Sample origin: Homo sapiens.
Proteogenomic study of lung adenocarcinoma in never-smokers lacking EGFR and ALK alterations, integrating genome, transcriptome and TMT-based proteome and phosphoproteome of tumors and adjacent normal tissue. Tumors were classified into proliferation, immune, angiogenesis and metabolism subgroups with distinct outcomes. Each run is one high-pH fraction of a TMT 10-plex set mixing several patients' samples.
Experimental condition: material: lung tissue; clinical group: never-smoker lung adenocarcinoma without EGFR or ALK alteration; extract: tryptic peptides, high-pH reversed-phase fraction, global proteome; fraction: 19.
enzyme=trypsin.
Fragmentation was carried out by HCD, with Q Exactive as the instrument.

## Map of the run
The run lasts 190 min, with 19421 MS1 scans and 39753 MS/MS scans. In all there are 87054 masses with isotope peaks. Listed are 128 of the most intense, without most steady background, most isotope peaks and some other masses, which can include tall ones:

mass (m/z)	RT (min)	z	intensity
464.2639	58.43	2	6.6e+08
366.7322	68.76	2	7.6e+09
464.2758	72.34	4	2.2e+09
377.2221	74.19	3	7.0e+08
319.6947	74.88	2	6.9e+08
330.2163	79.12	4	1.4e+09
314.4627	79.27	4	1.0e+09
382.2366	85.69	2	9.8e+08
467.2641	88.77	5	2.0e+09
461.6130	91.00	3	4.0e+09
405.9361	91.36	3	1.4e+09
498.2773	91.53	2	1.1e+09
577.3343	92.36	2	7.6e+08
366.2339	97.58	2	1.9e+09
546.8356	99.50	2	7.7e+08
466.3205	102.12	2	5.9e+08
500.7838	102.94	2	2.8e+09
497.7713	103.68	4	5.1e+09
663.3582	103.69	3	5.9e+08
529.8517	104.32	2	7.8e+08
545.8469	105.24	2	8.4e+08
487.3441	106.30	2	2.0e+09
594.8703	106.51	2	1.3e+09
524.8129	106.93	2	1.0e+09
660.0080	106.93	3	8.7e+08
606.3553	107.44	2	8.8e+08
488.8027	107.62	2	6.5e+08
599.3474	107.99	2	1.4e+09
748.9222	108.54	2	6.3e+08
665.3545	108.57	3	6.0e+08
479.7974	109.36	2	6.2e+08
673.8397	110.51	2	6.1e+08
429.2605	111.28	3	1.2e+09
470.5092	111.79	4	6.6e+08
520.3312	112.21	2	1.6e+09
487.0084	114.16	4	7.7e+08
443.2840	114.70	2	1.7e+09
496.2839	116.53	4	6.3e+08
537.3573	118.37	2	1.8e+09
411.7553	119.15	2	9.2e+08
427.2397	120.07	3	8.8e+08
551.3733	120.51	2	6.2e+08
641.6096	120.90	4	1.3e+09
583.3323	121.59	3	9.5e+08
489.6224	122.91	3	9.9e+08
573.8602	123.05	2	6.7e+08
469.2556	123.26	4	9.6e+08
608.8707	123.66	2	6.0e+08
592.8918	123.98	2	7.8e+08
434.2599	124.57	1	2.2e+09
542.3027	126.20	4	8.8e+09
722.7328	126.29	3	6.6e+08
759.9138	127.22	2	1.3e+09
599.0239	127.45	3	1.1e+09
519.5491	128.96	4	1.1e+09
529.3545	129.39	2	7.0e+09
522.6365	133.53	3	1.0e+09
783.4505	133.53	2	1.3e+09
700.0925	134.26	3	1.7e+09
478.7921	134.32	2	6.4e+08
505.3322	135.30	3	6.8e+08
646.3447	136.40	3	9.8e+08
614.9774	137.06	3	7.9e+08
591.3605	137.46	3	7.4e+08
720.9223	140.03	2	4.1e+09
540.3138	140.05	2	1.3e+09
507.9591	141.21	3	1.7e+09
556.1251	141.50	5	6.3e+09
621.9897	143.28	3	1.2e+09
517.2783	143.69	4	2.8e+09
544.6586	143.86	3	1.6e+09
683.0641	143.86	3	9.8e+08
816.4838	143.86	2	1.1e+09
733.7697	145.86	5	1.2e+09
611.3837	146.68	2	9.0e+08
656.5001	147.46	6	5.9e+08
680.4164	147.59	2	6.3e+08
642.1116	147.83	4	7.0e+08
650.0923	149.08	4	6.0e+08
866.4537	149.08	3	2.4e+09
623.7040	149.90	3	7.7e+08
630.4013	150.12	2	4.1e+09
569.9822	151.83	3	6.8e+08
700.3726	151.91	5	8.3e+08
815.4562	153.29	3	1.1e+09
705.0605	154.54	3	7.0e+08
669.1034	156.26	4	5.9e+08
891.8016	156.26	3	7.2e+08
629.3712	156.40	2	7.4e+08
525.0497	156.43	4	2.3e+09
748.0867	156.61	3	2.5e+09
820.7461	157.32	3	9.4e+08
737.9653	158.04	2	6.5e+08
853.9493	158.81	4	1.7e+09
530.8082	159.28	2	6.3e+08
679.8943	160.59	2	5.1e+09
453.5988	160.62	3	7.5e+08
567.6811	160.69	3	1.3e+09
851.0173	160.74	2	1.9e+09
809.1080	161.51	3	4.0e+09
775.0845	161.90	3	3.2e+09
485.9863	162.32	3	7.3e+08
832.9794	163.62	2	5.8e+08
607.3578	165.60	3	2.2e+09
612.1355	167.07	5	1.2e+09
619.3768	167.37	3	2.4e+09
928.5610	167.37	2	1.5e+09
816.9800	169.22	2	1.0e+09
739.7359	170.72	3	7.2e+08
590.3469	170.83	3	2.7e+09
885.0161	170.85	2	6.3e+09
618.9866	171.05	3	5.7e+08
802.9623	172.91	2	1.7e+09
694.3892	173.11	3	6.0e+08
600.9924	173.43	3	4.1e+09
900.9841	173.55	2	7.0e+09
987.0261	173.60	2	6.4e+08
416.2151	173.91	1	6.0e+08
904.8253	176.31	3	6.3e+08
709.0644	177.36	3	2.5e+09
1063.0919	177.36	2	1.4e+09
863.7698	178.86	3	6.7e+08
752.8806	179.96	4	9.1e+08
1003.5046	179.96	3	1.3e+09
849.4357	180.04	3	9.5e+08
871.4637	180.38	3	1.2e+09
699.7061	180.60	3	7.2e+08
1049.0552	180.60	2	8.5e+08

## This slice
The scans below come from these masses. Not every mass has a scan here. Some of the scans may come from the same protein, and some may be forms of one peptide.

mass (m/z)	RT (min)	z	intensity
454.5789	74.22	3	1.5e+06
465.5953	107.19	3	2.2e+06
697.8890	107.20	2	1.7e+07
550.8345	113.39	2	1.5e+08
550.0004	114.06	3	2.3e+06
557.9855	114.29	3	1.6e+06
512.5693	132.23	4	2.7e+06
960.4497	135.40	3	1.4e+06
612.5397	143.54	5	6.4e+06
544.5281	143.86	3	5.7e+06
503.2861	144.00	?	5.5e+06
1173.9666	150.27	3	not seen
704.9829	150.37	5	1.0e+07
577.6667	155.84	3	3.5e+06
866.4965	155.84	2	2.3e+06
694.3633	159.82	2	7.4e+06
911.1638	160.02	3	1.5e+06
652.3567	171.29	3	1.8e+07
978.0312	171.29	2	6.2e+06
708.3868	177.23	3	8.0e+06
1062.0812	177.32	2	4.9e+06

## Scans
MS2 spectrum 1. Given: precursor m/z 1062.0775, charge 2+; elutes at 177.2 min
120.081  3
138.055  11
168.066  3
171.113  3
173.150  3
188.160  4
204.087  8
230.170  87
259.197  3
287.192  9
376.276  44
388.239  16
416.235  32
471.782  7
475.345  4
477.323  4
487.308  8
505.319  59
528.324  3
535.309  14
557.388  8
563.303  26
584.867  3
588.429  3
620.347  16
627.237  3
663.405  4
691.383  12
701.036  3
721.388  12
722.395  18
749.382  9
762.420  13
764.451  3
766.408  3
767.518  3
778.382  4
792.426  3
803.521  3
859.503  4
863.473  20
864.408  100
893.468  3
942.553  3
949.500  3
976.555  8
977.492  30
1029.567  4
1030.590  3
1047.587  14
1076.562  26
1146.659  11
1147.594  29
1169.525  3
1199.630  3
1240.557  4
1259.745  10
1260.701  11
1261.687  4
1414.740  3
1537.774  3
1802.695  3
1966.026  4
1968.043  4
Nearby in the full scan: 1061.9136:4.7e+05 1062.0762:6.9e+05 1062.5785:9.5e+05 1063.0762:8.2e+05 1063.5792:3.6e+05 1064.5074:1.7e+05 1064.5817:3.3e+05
Putative peptide: (tmt)-GEFWDIVAITAADEK(tmt) (confident)
Labelled peaks:
m/z 376.28: y1
m/z 505.32: y2
m/z 620.35: y3
m/z 691.38: y4
m/z 762.42: y5
m/z 863.47: y6
m/z 976.56: y7
m/z 1047.59: y8
m/z 1146.66: y9
m/z 1259.75: y10
m/z 287.19: b1
m/z 416.24: b2
m/z 563.30: b3
m/z 749.38: b4
m/z 864.41: b5
m/z 977.49: b6
m/z 1076.56: b7
m/z 1147.59: b8
m/z 487.31: y2-H2O
m/z 259.20: a1
m/z 388.24: a2
m/z 535.31: a3
m/z 721.39: a4
m/z 949.50: a6
m/z 171.11: int. VA
m/z 120.08: imm F
m/z 230.17: intact tag

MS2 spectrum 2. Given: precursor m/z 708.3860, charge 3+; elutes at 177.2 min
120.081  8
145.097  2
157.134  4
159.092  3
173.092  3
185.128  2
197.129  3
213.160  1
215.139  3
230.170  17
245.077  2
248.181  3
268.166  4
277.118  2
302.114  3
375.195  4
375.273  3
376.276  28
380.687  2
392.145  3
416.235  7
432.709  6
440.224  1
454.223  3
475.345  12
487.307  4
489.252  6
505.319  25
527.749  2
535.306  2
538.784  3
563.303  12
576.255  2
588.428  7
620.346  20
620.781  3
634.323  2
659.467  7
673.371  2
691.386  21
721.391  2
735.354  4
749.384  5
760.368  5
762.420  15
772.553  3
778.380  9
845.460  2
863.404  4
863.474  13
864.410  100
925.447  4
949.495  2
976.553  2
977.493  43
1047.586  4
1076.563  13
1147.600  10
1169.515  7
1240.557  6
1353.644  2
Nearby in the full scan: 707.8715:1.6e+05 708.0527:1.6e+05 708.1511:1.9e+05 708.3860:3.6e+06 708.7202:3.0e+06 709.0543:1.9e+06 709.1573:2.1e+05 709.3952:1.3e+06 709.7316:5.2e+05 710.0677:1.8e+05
The same neutral mass as scan 1, in a different charge state and at about the same time. Shared peaks include scan 1's y1, y2, y3, y4, y5, y6, y7 and y8.
Putative peptide: (tmt)-GEFWDIVAITAADEK(tmt) (confident)
Labelled peaks:
m/z 376.28: y1
m/z 505.32: y2
m/z 620.35: y3
m/z 691.39: y4
m/z 762.42: y5
m/z 863.47: y6
m/z 976.55: y7
m/z 1047.59: y8
m/z 416.24: b2
m/z 563.30: b3
m/z 749.38: b4
m/z 864.41: b5
m/z 977.49: b6
m/z 1076.56: b7
m/z 1147.60: b8
m/z 487.31: y2-H2O
m/z 673.37: y4-H2O
m/z 845.46: y6-H2O
m/z 535.31: a3
m/z 721.39: a4
m/z 949.50: a6
m/z 145.10: int. TA-CO
m/z 157.13: int. AI-CO
m/z 173.09: int. TA
m/z 185.13: int. AI
m/z 197.13: int. IT-H2O
m/z 213.16: int. IV
m/z 215.14: int. IT
m/z 245.08: int. DE
m/z 277.12: int. EF
m/z 302.11: int. WD
m/z 120.08: imm F
m/z 159.09: imm W
m/z 230.17: intact tag

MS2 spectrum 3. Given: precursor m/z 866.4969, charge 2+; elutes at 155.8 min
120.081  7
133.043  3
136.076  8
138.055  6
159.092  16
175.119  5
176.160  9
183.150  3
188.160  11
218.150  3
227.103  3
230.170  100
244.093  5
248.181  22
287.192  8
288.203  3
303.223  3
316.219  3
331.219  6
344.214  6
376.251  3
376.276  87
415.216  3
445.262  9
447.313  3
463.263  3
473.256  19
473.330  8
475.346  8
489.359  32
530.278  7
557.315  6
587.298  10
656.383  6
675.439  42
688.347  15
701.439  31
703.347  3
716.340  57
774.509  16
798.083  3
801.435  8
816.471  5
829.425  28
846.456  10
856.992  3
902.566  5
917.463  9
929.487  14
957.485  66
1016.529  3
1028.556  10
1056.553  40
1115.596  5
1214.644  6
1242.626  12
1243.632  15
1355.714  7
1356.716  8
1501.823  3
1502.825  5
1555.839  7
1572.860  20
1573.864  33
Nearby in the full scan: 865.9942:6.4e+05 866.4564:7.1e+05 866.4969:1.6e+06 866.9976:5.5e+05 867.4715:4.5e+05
Putative peptide: (tmt)-GGEGGELQVWIK(tmt) at M+1 (confident)
Labelled peaks:
m/z 376.28: y1
m/z 489.36: y2
m/z 675.44: y3
m/z 774.51: y4
m/z 902.57: y5
m/z 287.19: b1
m/z 344.21: b2
m/z 473.26: b3
m/z 530.28: b4
m/z 587.30: b5
m/z 716.34: b6
m/z 829.43: b7
m/z 957.49: b8
m/z 1056.55: b9
m/z 1242.63: b10
m/z 1355.71: b11
m/z 316.22: a2
m/z 445.26: a3
m/z 688.35: a6
m/z 801.44: a7
m/z 929.49: a8
m/z 1028.56: a9
m/z 1214.64: a10
m/z 856.99: prec-H2O 2+
m/z 244.09: int. GEG
m/z 159.09: imm W
m/z 230.17: intact tag
m/z 1243.63: b10 M+1
m/z 1356.72: b11 M+1

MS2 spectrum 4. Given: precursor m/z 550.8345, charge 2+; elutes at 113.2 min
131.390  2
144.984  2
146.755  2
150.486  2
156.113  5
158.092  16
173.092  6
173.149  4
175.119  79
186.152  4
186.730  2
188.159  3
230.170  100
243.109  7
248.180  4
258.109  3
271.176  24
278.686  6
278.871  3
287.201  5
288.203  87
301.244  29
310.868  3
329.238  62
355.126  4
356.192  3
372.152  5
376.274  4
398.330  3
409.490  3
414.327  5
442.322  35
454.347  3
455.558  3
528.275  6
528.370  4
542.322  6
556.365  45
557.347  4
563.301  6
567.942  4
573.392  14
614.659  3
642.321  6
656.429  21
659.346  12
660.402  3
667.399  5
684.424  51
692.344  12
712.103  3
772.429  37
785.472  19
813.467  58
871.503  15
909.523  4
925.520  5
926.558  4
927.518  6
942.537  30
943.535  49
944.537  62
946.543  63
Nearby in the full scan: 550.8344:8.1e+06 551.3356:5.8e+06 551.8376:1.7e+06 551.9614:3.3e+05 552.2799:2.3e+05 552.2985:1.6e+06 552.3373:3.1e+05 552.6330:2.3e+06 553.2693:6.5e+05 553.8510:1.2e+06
Putative peptide: (tmt)-VLNQELR (confident)
Labelled peaks:
m/z 175.12: y1
m/z 288.20: y2
m/z 659.35: y5
m/z 772.43: y6
m/z 329.24: b1
m/z 442.32: b2
m/z 556.37: b3
m/z 684.42: b4
m/z 813.47: b5
m/z 926.56: b6
m/z 158.09: y1-NH3
m/z 271.18: y2-NH3
m/z 528.28: y4-NH3
m/z 642.32: y5-NH3
m/z 667.40: b4-NH3
m/z 909.52: b6-NH3
m/z 301.24: a1
m/z 414.33: a2
m/z 528.37: a3
m/z 656.43: a4
m/z 785.47: a5
m/z 542.32: prec-NH3 2+
m/z 243.11: int. NQ
m/z 258.11: int. QE
m/z 356.19: int. LNQ
m/z 372.15: int. NQE
m/z 230.17: intact tag

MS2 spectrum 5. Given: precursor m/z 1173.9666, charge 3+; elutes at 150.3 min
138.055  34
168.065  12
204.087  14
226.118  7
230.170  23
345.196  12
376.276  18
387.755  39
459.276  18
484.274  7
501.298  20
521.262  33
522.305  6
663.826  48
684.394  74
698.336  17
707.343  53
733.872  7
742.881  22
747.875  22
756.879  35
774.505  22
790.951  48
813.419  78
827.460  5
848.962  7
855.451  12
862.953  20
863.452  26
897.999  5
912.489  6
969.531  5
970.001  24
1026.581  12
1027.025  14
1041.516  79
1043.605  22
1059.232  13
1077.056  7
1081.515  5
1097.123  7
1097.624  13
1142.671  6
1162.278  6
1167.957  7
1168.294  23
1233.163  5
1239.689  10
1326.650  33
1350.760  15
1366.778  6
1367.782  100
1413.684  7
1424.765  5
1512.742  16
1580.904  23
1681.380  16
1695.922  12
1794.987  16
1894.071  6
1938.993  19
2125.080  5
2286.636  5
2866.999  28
Putative peptide: (tmt)-DRPQEADGIDSVIVVDNVPQVGPDRLEK(tmt) at M+1 (confident)
Labelled peaks:
m/z 376.28: y1
m/z 774.51: y4
m/z 387.76: y4 2+
m/z 1043.61: y7
m/z 522.31: y7 2+
m/z 1142.67: y8
m/z 1367.78: y10
m/z 684.39: y10 2+
m/z 1580.90: y12
m/z 790.95: y12 2+
m/z 1695.92: y13
m/z 1794.99: y14
m/z 898.00: y14 2+
m/z 1894.07: y15
m/z 1097.12: y18 2+
m/z 1239.69: y21 2+
m/z 345.20: b1
m/z 501.30: b2
m/z 855.45: b5
m/z 1041.52: b7
m/z 521.26: b7 2+
m/z 1326.65: b10
m/z 663.83: b10 2+
m/z 1413.68: b11
m/z 707.34: b11 2+
m/z 1512.74: b12
m/z 756.88: b12 2+
m/z 813.42: b13 2+
m/z 862.95: b14 2+
m/z 912.49: b15 2+
m/z 1938.99: b16
m/z 970.00: b16 2+
m/z 1027.03: b17 2+
m/z 1026.58: y7-NH3
m/z 1350.76: y10-NH3
m/z 484.27: b2-NH3
m/z 1081.52: b8-NH3
m/z 698.34: b11-H2O 2+
m/z 747.88: b12-H2O 2+
m/z 827.46: a5
m/z 1167.96: prec-NH3 3+
m/z 226.12: int. PQ
m/z 230.17: intact tag
m/z 863.45: b14 2+ M+1
m/z 1097.62: y18 2+ M+1
m/z 1168.29: prec-NH3 3+ M+1

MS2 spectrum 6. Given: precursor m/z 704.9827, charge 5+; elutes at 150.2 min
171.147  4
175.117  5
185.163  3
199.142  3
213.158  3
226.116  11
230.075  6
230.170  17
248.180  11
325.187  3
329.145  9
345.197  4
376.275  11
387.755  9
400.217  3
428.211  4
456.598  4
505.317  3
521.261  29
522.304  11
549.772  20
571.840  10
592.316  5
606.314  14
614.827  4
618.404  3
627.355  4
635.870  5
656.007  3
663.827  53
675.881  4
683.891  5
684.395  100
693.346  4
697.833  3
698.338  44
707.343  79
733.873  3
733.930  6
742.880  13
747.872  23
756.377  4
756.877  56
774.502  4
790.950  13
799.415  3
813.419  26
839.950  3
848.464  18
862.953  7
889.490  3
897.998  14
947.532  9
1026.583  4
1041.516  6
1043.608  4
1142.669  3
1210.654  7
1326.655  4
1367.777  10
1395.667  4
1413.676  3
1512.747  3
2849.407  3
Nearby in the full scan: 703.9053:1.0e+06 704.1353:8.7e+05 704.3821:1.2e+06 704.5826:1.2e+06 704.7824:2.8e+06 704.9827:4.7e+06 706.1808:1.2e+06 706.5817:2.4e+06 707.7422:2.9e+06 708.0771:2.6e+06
Putative peptide: (tmt)-DRPQEADGIDSVIVVDNVPQVGPDRLEK(tmt) at M+2 (confident)
Labelled peaks:
m/z 376.28: y1
m/z 505.32: y2
m/z 618.40: y3
m/z 774.50: y4
m/z 387.76: y4 2+
m/z 1043.61: y7
m/z 522.30: y7 2+
m/z 1142.67: y8
m/z 571.84: y8 2+
m/z 635.87: y9 2+
m/z 1367.78: y10
m/z 684.40: y10 2+
m/z 456.60: y10 3+
m/z 733.93: y11 2+
m/z 790.95: y12 2+
m/z 848.46: y13 2+
m/z 898.00: y14 2+
m/z 947.53: y15 2+
m/z 345.20: b1
m/z 1041.52: b7
m/z 521.26: b7 2+
m/z 549.77: b8 2+
m/z 606.31: b9 2+
m/z 1326.66: b10
m/z 663.83: b10 2+
m/z 1413.68: b11
m/z 707.34: b11 2+
m/z 1512.75: b12
m/z 756.88: b12 2+
m/z 813.42: b13 2+
m/z 862.95: b14 2+
m/z 1026.58: y7-NH3
m/z 627.36: y9-NH3 2+
m/z 675.88: y10-NH3 2+
m/z 839.95: y13-NH3 2+
m/z 889.49: y14-NH3 2+
m/z 1395.67: b11-H2O
m/z 698.34: b11-H2O 2+
m/z 747.87: b12-H2O 2+
m/z 171.15: int. VV-CO
m/z 185.16: int. VI-CO
m/z 199.14: int. VV
m/z 213.16: int. VI
m/z 226.12: int. PQ
m/z 230.08: int. DN
m/z 325.19: int. VPQ
m/z 329.15: int. QEA
m/z 428.21: int. VVDN
m/z 230.17: intact tag

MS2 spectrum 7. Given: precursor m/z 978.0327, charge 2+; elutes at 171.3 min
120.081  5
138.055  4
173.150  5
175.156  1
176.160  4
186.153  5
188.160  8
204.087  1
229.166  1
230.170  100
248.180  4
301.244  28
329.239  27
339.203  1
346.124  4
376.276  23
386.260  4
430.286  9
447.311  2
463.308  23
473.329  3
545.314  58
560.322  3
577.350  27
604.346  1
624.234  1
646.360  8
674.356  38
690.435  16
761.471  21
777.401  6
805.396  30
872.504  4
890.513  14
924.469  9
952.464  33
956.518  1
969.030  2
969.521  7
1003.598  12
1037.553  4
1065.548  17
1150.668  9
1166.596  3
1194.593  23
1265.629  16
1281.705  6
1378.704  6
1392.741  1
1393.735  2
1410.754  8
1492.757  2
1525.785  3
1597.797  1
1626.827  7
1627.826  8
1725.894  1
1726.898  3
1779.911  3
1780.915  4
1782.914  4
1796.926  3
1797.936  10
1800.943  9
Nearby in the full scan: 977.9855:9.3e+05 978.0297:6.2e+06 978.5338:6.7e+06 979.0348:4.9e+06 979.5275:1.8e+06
Putative peptide: (tmt)-VTDEMFLEALNSK(tmt) (confident)
Labelled peaks:
m/z 376.28: y1
m/z 463.31: y2
m/z 577.35: y3
m/z 690.44: y4
m/z 761.47: y5
m/z 890.51: y6
m/z 1003.60: y7
m/z 1150.67: y8
m/z 1281.71: y9
m/z 1410.75: y10
m/z 1525.79: y11
m/z 1626.83: y12
m/z 329.24: b1
m/z 430.29: b2
m/z 545.31: b3
m/z 674.36: b4
m/z 805.40: b5
m/z 952.46: b6
m/z 1065.55: b7
m/z 1194.59: b8
m/z 1265.63: b9
m/z 1378.70: b10
m/z 1492.76: b11
m/z 560.32: y3-NH3
m/z 872.50: y6-H2O
m/z 1392.74: y10-H2O
m/z 1393.74: y10-NH3
m/z 301.24: a1
m/z 646.36: a4
m/z 777.40: a5
m/z 924.47: a6
m/z 1037.55: a7
m/z 1166.60: a8
m/z 969.03: prec-H2O 2+
m/z 969.52: prec-NH3 2+
m/z 346.12: int. TDE
m/z 120.08: imm F
m/z 230.17: intact tag
m/z 1627.83: y12 M+1

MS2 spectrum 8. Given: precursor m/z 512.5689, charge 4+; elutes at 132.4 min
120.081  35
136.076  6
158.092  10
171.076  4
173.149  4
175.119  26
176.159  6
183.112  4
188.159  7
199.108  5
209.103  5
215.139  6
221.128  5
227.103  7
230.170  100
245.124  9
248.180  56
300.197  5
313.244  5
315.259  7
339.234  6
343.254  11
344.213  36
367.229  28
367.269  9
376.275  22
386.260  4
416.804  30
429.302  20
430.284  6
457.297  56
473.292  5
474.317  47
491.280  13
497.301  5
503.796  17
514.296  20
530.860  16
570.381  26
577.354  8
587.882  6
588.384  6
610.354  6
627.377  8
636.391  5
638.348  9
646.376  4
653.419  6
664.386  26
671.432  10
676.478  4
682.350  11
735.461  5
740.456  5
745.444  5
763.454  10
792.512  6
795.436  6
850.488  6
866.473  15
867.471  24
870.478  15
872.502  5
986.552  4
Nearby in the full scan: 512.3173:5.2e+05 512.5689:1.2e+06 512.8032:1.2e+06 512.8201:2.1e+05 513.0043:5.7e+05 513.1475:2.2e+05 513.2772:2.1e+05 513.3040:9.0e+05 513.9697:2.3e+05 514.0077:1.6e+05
Putative peptide: (tmt)-NILTSNNIDVK(tmt)K(tmt) at M+1 (confident)
Labelled peaks:
m/z 376.28: y1
m/z 367.27: y2 2+
m/z 416.80: y3 2+
m/z 474.32: y4 2+
m/z 530.86: y5 2+
m/z 587.88: y6 2+
m/z 344.21: b1
m/z 457.30: b2
m/z 570.38: b3
m/z 671.43: b4
m/z 872.50: b6
m/z 986.55: b7
m/z 636.39: y7-NH3 2+
m/z 653.42: b4-H2O
m/z 740.46: b5-H2O
m/z 429.30: a2
m/z 230.17: intact tag
m/z 588.38: y6 2+ M+1

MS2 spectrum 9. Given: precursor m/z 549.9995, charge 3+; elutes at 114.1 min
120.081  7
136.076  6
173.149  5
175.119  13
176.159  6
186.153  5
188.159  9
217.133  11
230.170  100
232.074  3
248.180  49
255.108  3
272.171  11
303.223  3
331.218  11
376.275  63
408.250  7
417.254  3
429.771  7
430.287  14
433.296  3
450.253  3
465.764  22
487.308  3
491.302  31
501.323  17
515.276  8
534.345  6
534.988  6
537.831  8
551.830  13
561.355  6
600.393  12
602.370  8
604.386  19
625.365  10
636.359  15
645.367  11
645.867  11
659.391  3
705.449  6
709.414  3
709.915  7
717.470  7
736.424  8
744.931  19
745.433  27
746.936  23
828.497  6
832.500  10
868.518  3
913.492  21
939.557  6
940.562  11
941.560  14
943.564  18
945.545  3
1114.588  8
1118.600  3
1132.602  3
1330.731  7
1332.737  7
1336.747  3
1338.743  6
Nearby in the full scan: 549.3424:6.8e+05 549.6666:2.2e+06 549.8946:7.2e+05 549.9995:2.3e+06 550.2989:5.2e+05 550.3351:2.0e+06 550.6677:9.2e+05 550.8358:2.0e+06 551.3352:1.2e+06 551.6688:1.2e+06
Putative peptide: (tmt)-TVATGRDIIDK(tmt) at M+1 (confident)
Labelled peaks:
m/z 376.28: y1
m/z 491.30: y2
m/z 604.39: y3
m/z 717.47: y4
m/z 832.50: y5
m/z 331.22: b1
m/z 430.29: b2
m/z 501.32: b3
m/z 602.37: b4
m/z 659.39: b5
m/z 408.25: b6 2+
m/z 465.76: b7 2+
m/z 636.36: b10 2+
m/z 913.49: b7-NH3
m/z 303.22: a1
m/z 230.17: intact tag

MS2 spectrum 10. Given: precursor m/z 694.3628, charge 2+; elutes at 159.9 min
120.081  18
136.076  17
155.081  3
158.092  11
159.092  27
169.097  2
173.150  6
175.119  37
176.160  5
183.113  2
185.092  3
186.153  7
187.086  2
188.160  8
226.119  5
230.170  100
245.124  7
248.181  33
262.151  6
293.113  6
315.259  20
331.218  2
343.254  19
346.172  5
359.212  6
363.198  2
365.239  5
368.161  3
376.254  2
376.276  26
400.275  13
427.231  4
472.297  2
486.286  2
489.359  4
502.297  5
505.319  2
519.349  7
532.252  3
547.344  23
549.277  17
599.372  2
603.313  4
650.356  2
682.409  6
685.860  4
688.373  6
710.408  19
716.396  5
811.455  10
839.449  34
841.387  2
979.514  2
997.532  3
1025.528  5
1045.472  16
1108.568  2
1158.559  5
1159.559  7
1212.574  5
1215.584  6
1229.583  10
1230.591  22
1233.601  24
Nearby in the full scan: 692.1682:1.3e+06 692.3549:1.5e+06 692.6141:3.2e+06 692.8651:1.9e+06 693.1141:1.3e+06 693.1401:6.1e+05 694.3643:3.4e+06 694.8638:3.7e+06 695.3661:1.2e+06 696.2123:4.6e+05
Putative peptide: (tmt)-LGFYEWTSR (confident)
Labelled peaks:
m/z 175.12: y1
m/z 262.15: y2
m/z 363.20: y3
m/z 549.28: y4
m/z 841.39: y6
m/z 1045.47: y8
m/z 343.25: b1
m/z 400.28: b2
m/z 547.34: b3
m/z 710.41: b4
m/z 839.45: b5
m/z 1025.53: b6
m/z 158.09: y1-NH3
m/z 245.12: y2-NH3
m/z 346.17: y3-NH3
m/z 532.25: y4-NH3
m/z 1108.57: b7-H2O
m/z 315.26: a1
m/z 519.35: a3
m/z 682.41: a4
m/z 811.46: a5
m/z 997.53: a6
m/z 293.11: int. YE
m/z 368.16: int. GFY
m/z 120.08: imm F
m/z 136.08: imm Y
m/z 159.09: imm W
m/z 230.17: intact tag

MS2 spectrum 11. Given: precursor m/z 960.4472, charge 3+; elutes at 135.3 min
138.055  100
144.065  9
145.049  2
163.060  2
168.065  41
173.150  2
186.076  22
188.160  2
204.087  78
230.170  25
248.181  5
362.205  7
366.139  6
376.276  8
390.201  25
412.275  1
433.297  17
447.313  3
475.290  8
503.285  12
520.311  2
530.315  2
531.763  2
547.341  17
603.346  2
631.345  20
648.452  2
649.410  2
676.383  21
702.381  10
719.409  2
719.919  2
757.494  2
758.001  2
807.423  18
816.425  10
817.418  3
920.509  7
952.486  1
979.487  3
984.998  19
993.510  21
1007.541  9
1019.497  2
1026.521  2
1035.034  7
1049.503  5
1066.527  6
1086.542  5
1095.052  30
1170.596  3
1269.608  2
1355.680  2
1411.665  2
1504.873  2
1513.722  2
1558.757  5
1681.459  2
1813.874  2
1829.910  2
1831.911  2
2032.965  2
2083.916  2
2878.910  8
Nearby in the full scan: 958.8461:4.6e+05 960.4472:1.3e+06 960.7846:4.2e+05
Putative peptide: (tmt)-C(cam)IQAN(HexNAc2Hex3)YSLMENGK(tmt) at M+1 (probable)
Labelled peaks:
m/z 376.28: y1
m/z 433.30: y2
m/z 547.34: y3
m/z 676.38: y4
m/z 807.42: y5
m/z 920.51: y6
m/z 1007.54: y7
m/z 1170.60: y8
m/z 1355.68: y10
m/z 390.20: b1
m/z 503.29: b2
m/z 631.35: b3
m/z 702.38: b4
m/z 816.43: b5
m/z 979.49: b6
m/z 1066.53: b7
m/z 530.32: y3-NH3
m/z 362.21: a1
m/z 475.29: a2
m/z 603.35: a3
m/z 138.06: ox HexNAc fragment
m/z 144.07: ox HexNAc fragment
m/z 168.07: ox HexNAc-2H2O
m/z 186.08: ox HexNAc-H2O
m/z 204.09: ox HexNAc
m/z 366.14: ox HexHexNAc
m/z 993.51: Y0 2+
m/z 1095.05: Y1 2+
m/z 230.17: intact tag

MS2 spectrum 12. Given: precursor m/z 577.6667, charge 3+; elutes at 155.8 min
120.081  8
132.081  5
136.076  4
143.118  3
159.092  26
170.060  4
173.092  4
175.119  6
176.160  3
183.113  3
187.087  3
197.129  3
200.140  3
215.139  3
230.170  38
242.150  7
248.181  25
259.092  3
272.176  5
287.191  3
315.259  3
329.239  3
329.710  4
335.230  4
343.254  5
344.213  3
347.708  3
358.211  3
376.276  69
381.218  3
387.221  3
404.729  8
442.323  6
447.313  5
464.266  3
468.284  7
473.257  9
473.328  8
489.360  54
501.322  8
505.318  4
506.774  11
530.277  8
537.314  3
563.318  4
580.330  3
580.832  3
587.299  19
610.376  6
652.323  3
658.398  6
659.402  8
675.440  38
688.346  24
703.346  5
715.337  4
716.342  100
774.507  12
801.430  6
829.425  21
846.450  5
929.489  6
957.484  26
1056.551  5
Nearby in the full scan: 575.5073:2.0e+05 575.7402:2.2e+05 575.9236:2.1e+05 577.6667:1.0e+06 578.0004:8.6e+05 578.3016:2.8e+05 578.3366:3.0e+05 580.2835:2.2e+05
Putative peptide: (tmt)-GGEGGELQVWIK(tmt) (confident)
Labelled peaks:
m/z 376.28: y1
m/z 489.36: y2
m/z 675.44: y3
m/z 774.51: y4
m/z 287.19: b1
m/z 344.21: b2
m/z 473.26: b3
m/z 530.28: b4
m/z 587.30: b5
m/z 716.34: b6
m/z 829.43: b7
m/z 957.48: b8
m/z 1056.55: b9
m/z 329.71: y3-NH3 2+
m/z 688.35: a6
m/z 801.43: a7
m/z 929.49: a8
m/z 242.15: int. LQ
m/z 159.09: imm W
m/z 230.17: intact tag

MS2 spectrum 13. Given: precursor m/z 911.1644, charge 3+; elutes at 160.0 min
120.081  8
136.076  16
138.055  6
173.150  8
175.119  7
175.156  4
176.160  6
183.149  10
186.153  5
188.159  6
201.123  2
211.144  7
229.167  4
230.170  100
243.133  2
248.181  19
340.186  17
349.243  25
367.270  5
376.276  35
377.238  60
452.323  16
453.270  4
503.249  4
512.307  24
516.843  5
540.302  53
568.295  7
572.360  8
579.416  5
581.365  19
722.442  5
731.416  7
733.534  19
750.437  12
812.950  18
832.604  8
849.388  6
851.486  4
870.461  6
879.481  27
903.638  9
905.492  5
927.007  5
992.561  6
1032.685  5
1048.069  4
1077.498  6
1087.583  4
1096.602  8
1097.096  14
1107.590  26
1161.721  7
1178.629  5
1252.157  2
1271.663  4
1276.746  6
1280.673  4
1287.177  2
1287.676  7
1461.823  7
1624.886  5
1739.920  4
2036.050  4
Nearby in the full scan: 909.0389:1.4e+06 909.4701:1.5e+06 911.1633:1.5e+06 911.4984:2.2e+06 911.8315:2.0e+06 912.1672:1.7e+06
Putative peptide: (tmt)-FYPLEIDYGQDEEAVK(tmt)K(tmt) (confident)
Labelled peaks:
m/z 376.28: y1
m/z 733.53: y2
m/z 367.27: y2 2+
m/z 832.60: y3
m/z 903.64: y4
m/z 452.32: y4 2+
m/z 1032.69: y5
m/z 516.84: y5 2+
m/z 1161.72: y6
m/z 581.37: y6 2+
m/z 1276.75: y7
m/z 1461.82: y9
m/z 731.42: y9 2+
m/z 1624.89: y10
m/z 812.95: y10 2+
m/z 1739.92: y11
m/z 870.46: y11 2+
m/z 927.01: y12 2+
m/z 1048.07: y14 2+
m/z 1096.60: y15 2+
m/z 377.24: b1
m/z 540.30: b2
m/z 750.44: b4
m/z 879.48: b5
m/z 992.56: b6
m/z 1107.59: b7
m/z 572.36: y6-H2O 2+
m/z 1087.58: y15-H2O 2+
m/z 349.24: a1
m/z 512.31: a2
m/z 722.44: a4
m/z 851.49: a5
m/z 905.49: prec-NH3 3+
m/z 183.15: int. PL-CO
m/z 211.14: int. PL
m/z 243.13: int. LE
m/z 340.19: int. PLE
m/z 453.27: int. PLEI
m/z 503.25: int. YPLE
m/z 568.30: int. PLEID
m/z 120.08: imm F
m/z 136.08: imm Y
m/z 230.17: intact tag
m/z 1097.10: y15 2+ M+1

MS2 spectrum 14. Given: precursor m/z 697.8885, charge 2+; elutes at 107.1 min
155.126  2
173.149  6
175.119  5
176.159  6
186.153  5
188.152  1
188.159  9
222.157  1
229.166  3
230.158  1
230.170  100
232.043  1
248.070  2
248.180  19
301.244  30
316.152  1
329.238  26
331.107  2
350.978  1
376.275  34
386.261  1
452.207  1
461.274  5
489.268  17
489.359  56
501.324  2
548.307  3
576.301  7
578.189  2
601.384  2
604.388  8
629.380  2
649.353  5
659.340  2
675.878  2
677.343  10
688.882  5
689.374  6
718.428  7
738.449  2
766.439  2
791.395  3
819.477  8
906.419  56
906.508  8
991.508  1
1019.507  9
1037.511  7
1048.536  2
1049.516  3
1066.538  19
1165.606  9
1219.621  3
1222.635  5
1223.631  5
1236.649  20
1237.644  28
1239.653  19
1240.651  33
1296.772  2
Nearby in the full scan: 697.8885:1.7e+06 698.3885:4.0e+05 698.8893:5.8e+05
Putative peptide: (tmt)-VC(cam)STNDLK(tmt) (confident)
Labelled peaks:
m/z 376.28: y1
m/z 489.36: y2
m/z 604.39: y3
m/z 718.43: y4
m/z 819.48: y5
m/z 906.51: y6
m/z 1066.54: y7
m/z 329.24: b1
m/z 489.27: b2
m/z 576.30: b3
m/z 677.34: b4
m/z 791.40: b5
m/z 906.42: b6
m/z 1019.51: b7
m/z 1048.54: y7-H2O
m/z 1049.52: y7-NH3
m/z 659.34: b4-H2O
m/z 301.24: a1
m/z 461.27: a2
m/z 548.31: a3
m/z 649.35: a4
m/z 991.51: a7
m/z 688.88: prec-H2O 2+
m/z 689.37: prec-NH3 2+
m/z 248.07: int. C(cam)S
m/z 230.17: intact tag

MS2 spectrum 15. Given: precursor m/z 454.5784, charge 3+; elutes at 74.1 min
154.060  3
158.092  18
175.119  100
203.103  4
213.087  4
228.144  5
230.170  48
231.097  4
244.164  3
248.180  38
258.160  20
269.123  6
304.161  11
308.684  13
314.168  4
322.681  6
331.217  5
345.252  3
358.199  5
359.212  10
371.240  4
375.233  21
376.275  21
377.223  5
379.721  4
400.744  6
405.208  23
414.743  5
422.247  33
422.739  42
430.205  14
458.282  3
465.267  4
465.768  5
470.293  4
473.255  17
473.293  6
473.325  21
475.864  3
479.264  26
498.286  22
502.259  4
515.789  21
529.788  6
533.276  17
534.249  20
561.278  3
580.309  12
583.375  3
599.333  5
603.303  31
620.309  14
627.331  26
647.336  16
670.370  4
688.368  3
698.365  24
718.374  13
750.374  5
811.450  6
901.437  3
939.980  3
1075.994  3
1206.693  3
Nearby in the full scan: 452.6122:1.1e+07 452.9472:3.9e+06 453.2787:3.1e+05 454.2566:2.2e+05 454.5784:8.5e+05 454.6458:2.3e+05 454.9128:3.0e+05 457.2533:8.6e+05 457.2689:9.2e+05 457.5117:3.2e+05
Putative peptide: (tmt)-EREALETER (confident)
Labelled peaks:
m/z 175.12: y1
m/z 304.16: y2
m/z 405.21: y3
m/z 534.25: y4
m/z 647.34: y5
m/z 718.37: y6
m/z 502.26: y8 2+
m/z 359.21: b1
m/z 258.16: b2 2+
m/z 322.68: b3 2+
m/z 358.20: b4 2+
m/z 414.74: b5 2+
m/z 479.26: b6 2+
m/z 529.79: b7 2+
m/z 158.09: y1-NH3
m/z 498.29: b2-NH3
m/z 627.33: b3-NH3
m/z 314.17: b3-NH3 2+
m/z 698.37: b4-NH3
m/z 811.45: b5-NH3
m/z 331.22: a1
m/z 203.10: int. ET-CO
m/z 213.09: int. ET-H2O
m/z 231.10: int. ET
m/z 230.17: intact tag

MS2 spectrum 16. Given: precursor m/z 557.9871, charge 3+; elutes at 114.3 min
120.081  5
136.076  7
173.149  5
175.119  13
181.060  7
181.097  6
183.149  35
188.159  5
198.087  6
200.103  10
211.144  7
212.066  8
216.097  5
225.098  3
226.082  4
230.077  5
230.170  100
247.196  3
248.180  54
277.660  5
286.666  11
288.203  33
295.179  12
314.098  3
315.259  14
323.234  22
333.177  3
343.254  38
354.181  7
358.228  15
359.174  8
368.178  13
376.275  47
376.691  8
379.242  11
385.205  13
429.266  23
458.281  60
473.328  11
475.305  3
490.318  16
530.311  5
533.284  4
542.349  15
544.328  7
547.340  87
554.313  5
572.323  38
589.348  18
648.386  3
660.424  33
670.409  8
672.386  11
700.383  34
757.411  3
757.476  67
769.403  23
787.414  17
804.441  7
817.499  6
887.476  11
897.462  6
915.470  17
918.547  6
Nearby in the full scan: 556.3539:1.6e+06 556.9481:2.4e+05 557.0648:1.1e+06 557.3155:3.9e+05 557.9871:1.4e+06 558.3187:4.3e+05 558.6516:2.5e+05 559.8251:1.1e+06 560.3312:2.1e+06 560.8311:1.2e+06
Putative peptide: (tmt)-IDNQSQPLGNK(tmt) (confident)
Labelled peaks:
m/z 376.28: y1
m/z 490.32: y2
m/z 547.34: y3
m/z 660.42: y4
m/z 757.48: y5
m/z 379.24: y5 2+
m/z 343.25: b1
m/z 458.28: b2
m/z 572.32: b3
m/z 700.38: b4
m/z 787.41: b5
m/z 915.47: b6
m/z 530.31: y3-NH3
m/z 554.31: b3-H2O
m/z 769.40: b5-H2O
m/z 897.46: b6-H2O
m/z 315.26: a1
m/z 544.33: a3
m/z 672.39: a4
m/z 887.48: a6
m/z 183.15: int. PL-CO
m/z 198.09: int. QS-H2O
m/z 211.14: int. PL
m/z 216.10: int. QS
m/z 230.08: int. DN
m/z 230.17: intact tag

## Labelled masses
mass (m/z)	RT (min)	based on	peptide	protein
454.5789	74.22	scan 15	(tmt)-EREALETER	YARS2
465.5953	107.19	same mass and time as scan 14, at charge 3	(tmt)-VC(cam)STNDLK(tmt)	PARP1
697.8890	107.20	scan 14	(tmt)-VC(cam)STNDLK(tmt)	PARP1
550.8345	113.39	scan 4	(tmt)-VLNQELR	APOD
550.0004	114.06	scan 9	(tmt)-TVATGRDIIDK(tmt) at M+1	MYO1D
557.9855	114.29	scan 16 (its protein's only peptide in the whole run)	(tmt)-IDNQSQPLGNK(tmt)	TMOD1 (rests on one peptide)
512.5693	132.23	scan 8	(tmt)-NILTSNNIDVK(tmt)K(tmt) at M+1	APOD
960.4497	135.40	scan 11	(tmt)-C(cam)IQAN(HexNAc2Hex3)YSLMENGK(tmt) at M+1	APOD
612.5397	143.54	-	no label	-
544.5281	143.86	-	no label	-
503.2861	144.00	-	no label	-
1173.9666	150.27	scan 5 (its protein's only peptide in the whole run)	(tmt)-DRPQEADGIDSVIVVDNVPQVGPDRLEK(tmt) at M+1	EIF3B (rests on one peptide)
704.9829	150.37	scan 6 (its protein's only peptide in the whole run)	(tmt)-DRPQEADGIDSVIVVDNVPQVGPDRLEK(tmt) at M+2	EIF3B (rests on one peptide)
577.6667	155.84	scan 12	(tmt)-GGEGGELQVWIK(tmt)	SYTL4
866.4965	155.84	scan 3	(tmt)-GGEGGELQVWIK(tmt) at M+1	SYTL4
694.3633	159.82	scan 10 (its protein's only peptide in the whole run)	(tmt)-LGFYEWTSR	GLA (rests on one peptide)
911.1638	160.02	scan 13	(tmt)-FYPLEIDYGQDEEAVK(tmt)K(tmt)	PARP1
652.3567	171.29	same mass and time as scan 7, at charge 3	(tmt)-VTDEMFLEALNSK(tmt)	MYO1D
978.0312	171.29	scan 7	(tmt)-VTDEMFLEALNSK(tmt)	MYO1D
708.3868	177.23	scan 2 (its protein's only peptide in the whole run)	(tmt)-GEFWDIVAITAADEK(tmt)	FPGT (or a close relative) (rests on one peptide)
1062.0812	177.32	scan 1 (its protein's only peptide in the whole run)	(tmt)-GEFWDIVAITAADEK(tmt)	FPGT (or a close relative) (rests on one peptide)

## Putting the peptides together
- Scans 4, 8 and 11: 3 peptides of Apolipoprotein D (APOD, P05090). These scans cover residues 61-73, 76-82 and 165-176 of its 189 residues.
- Scans 7 and 9: 2 peptides of Unconventional myosin-Id (MYO1D, O94832). These scans cover residues 319-329 and 466-478 of its 1006 residues.
- Scans 13 and 14: 2 peptides of Poly [ADP-ribose] polymerase 1 (PARP1, P09874). These scans cover residues 255-262 and 638-654 of its 1014 residues.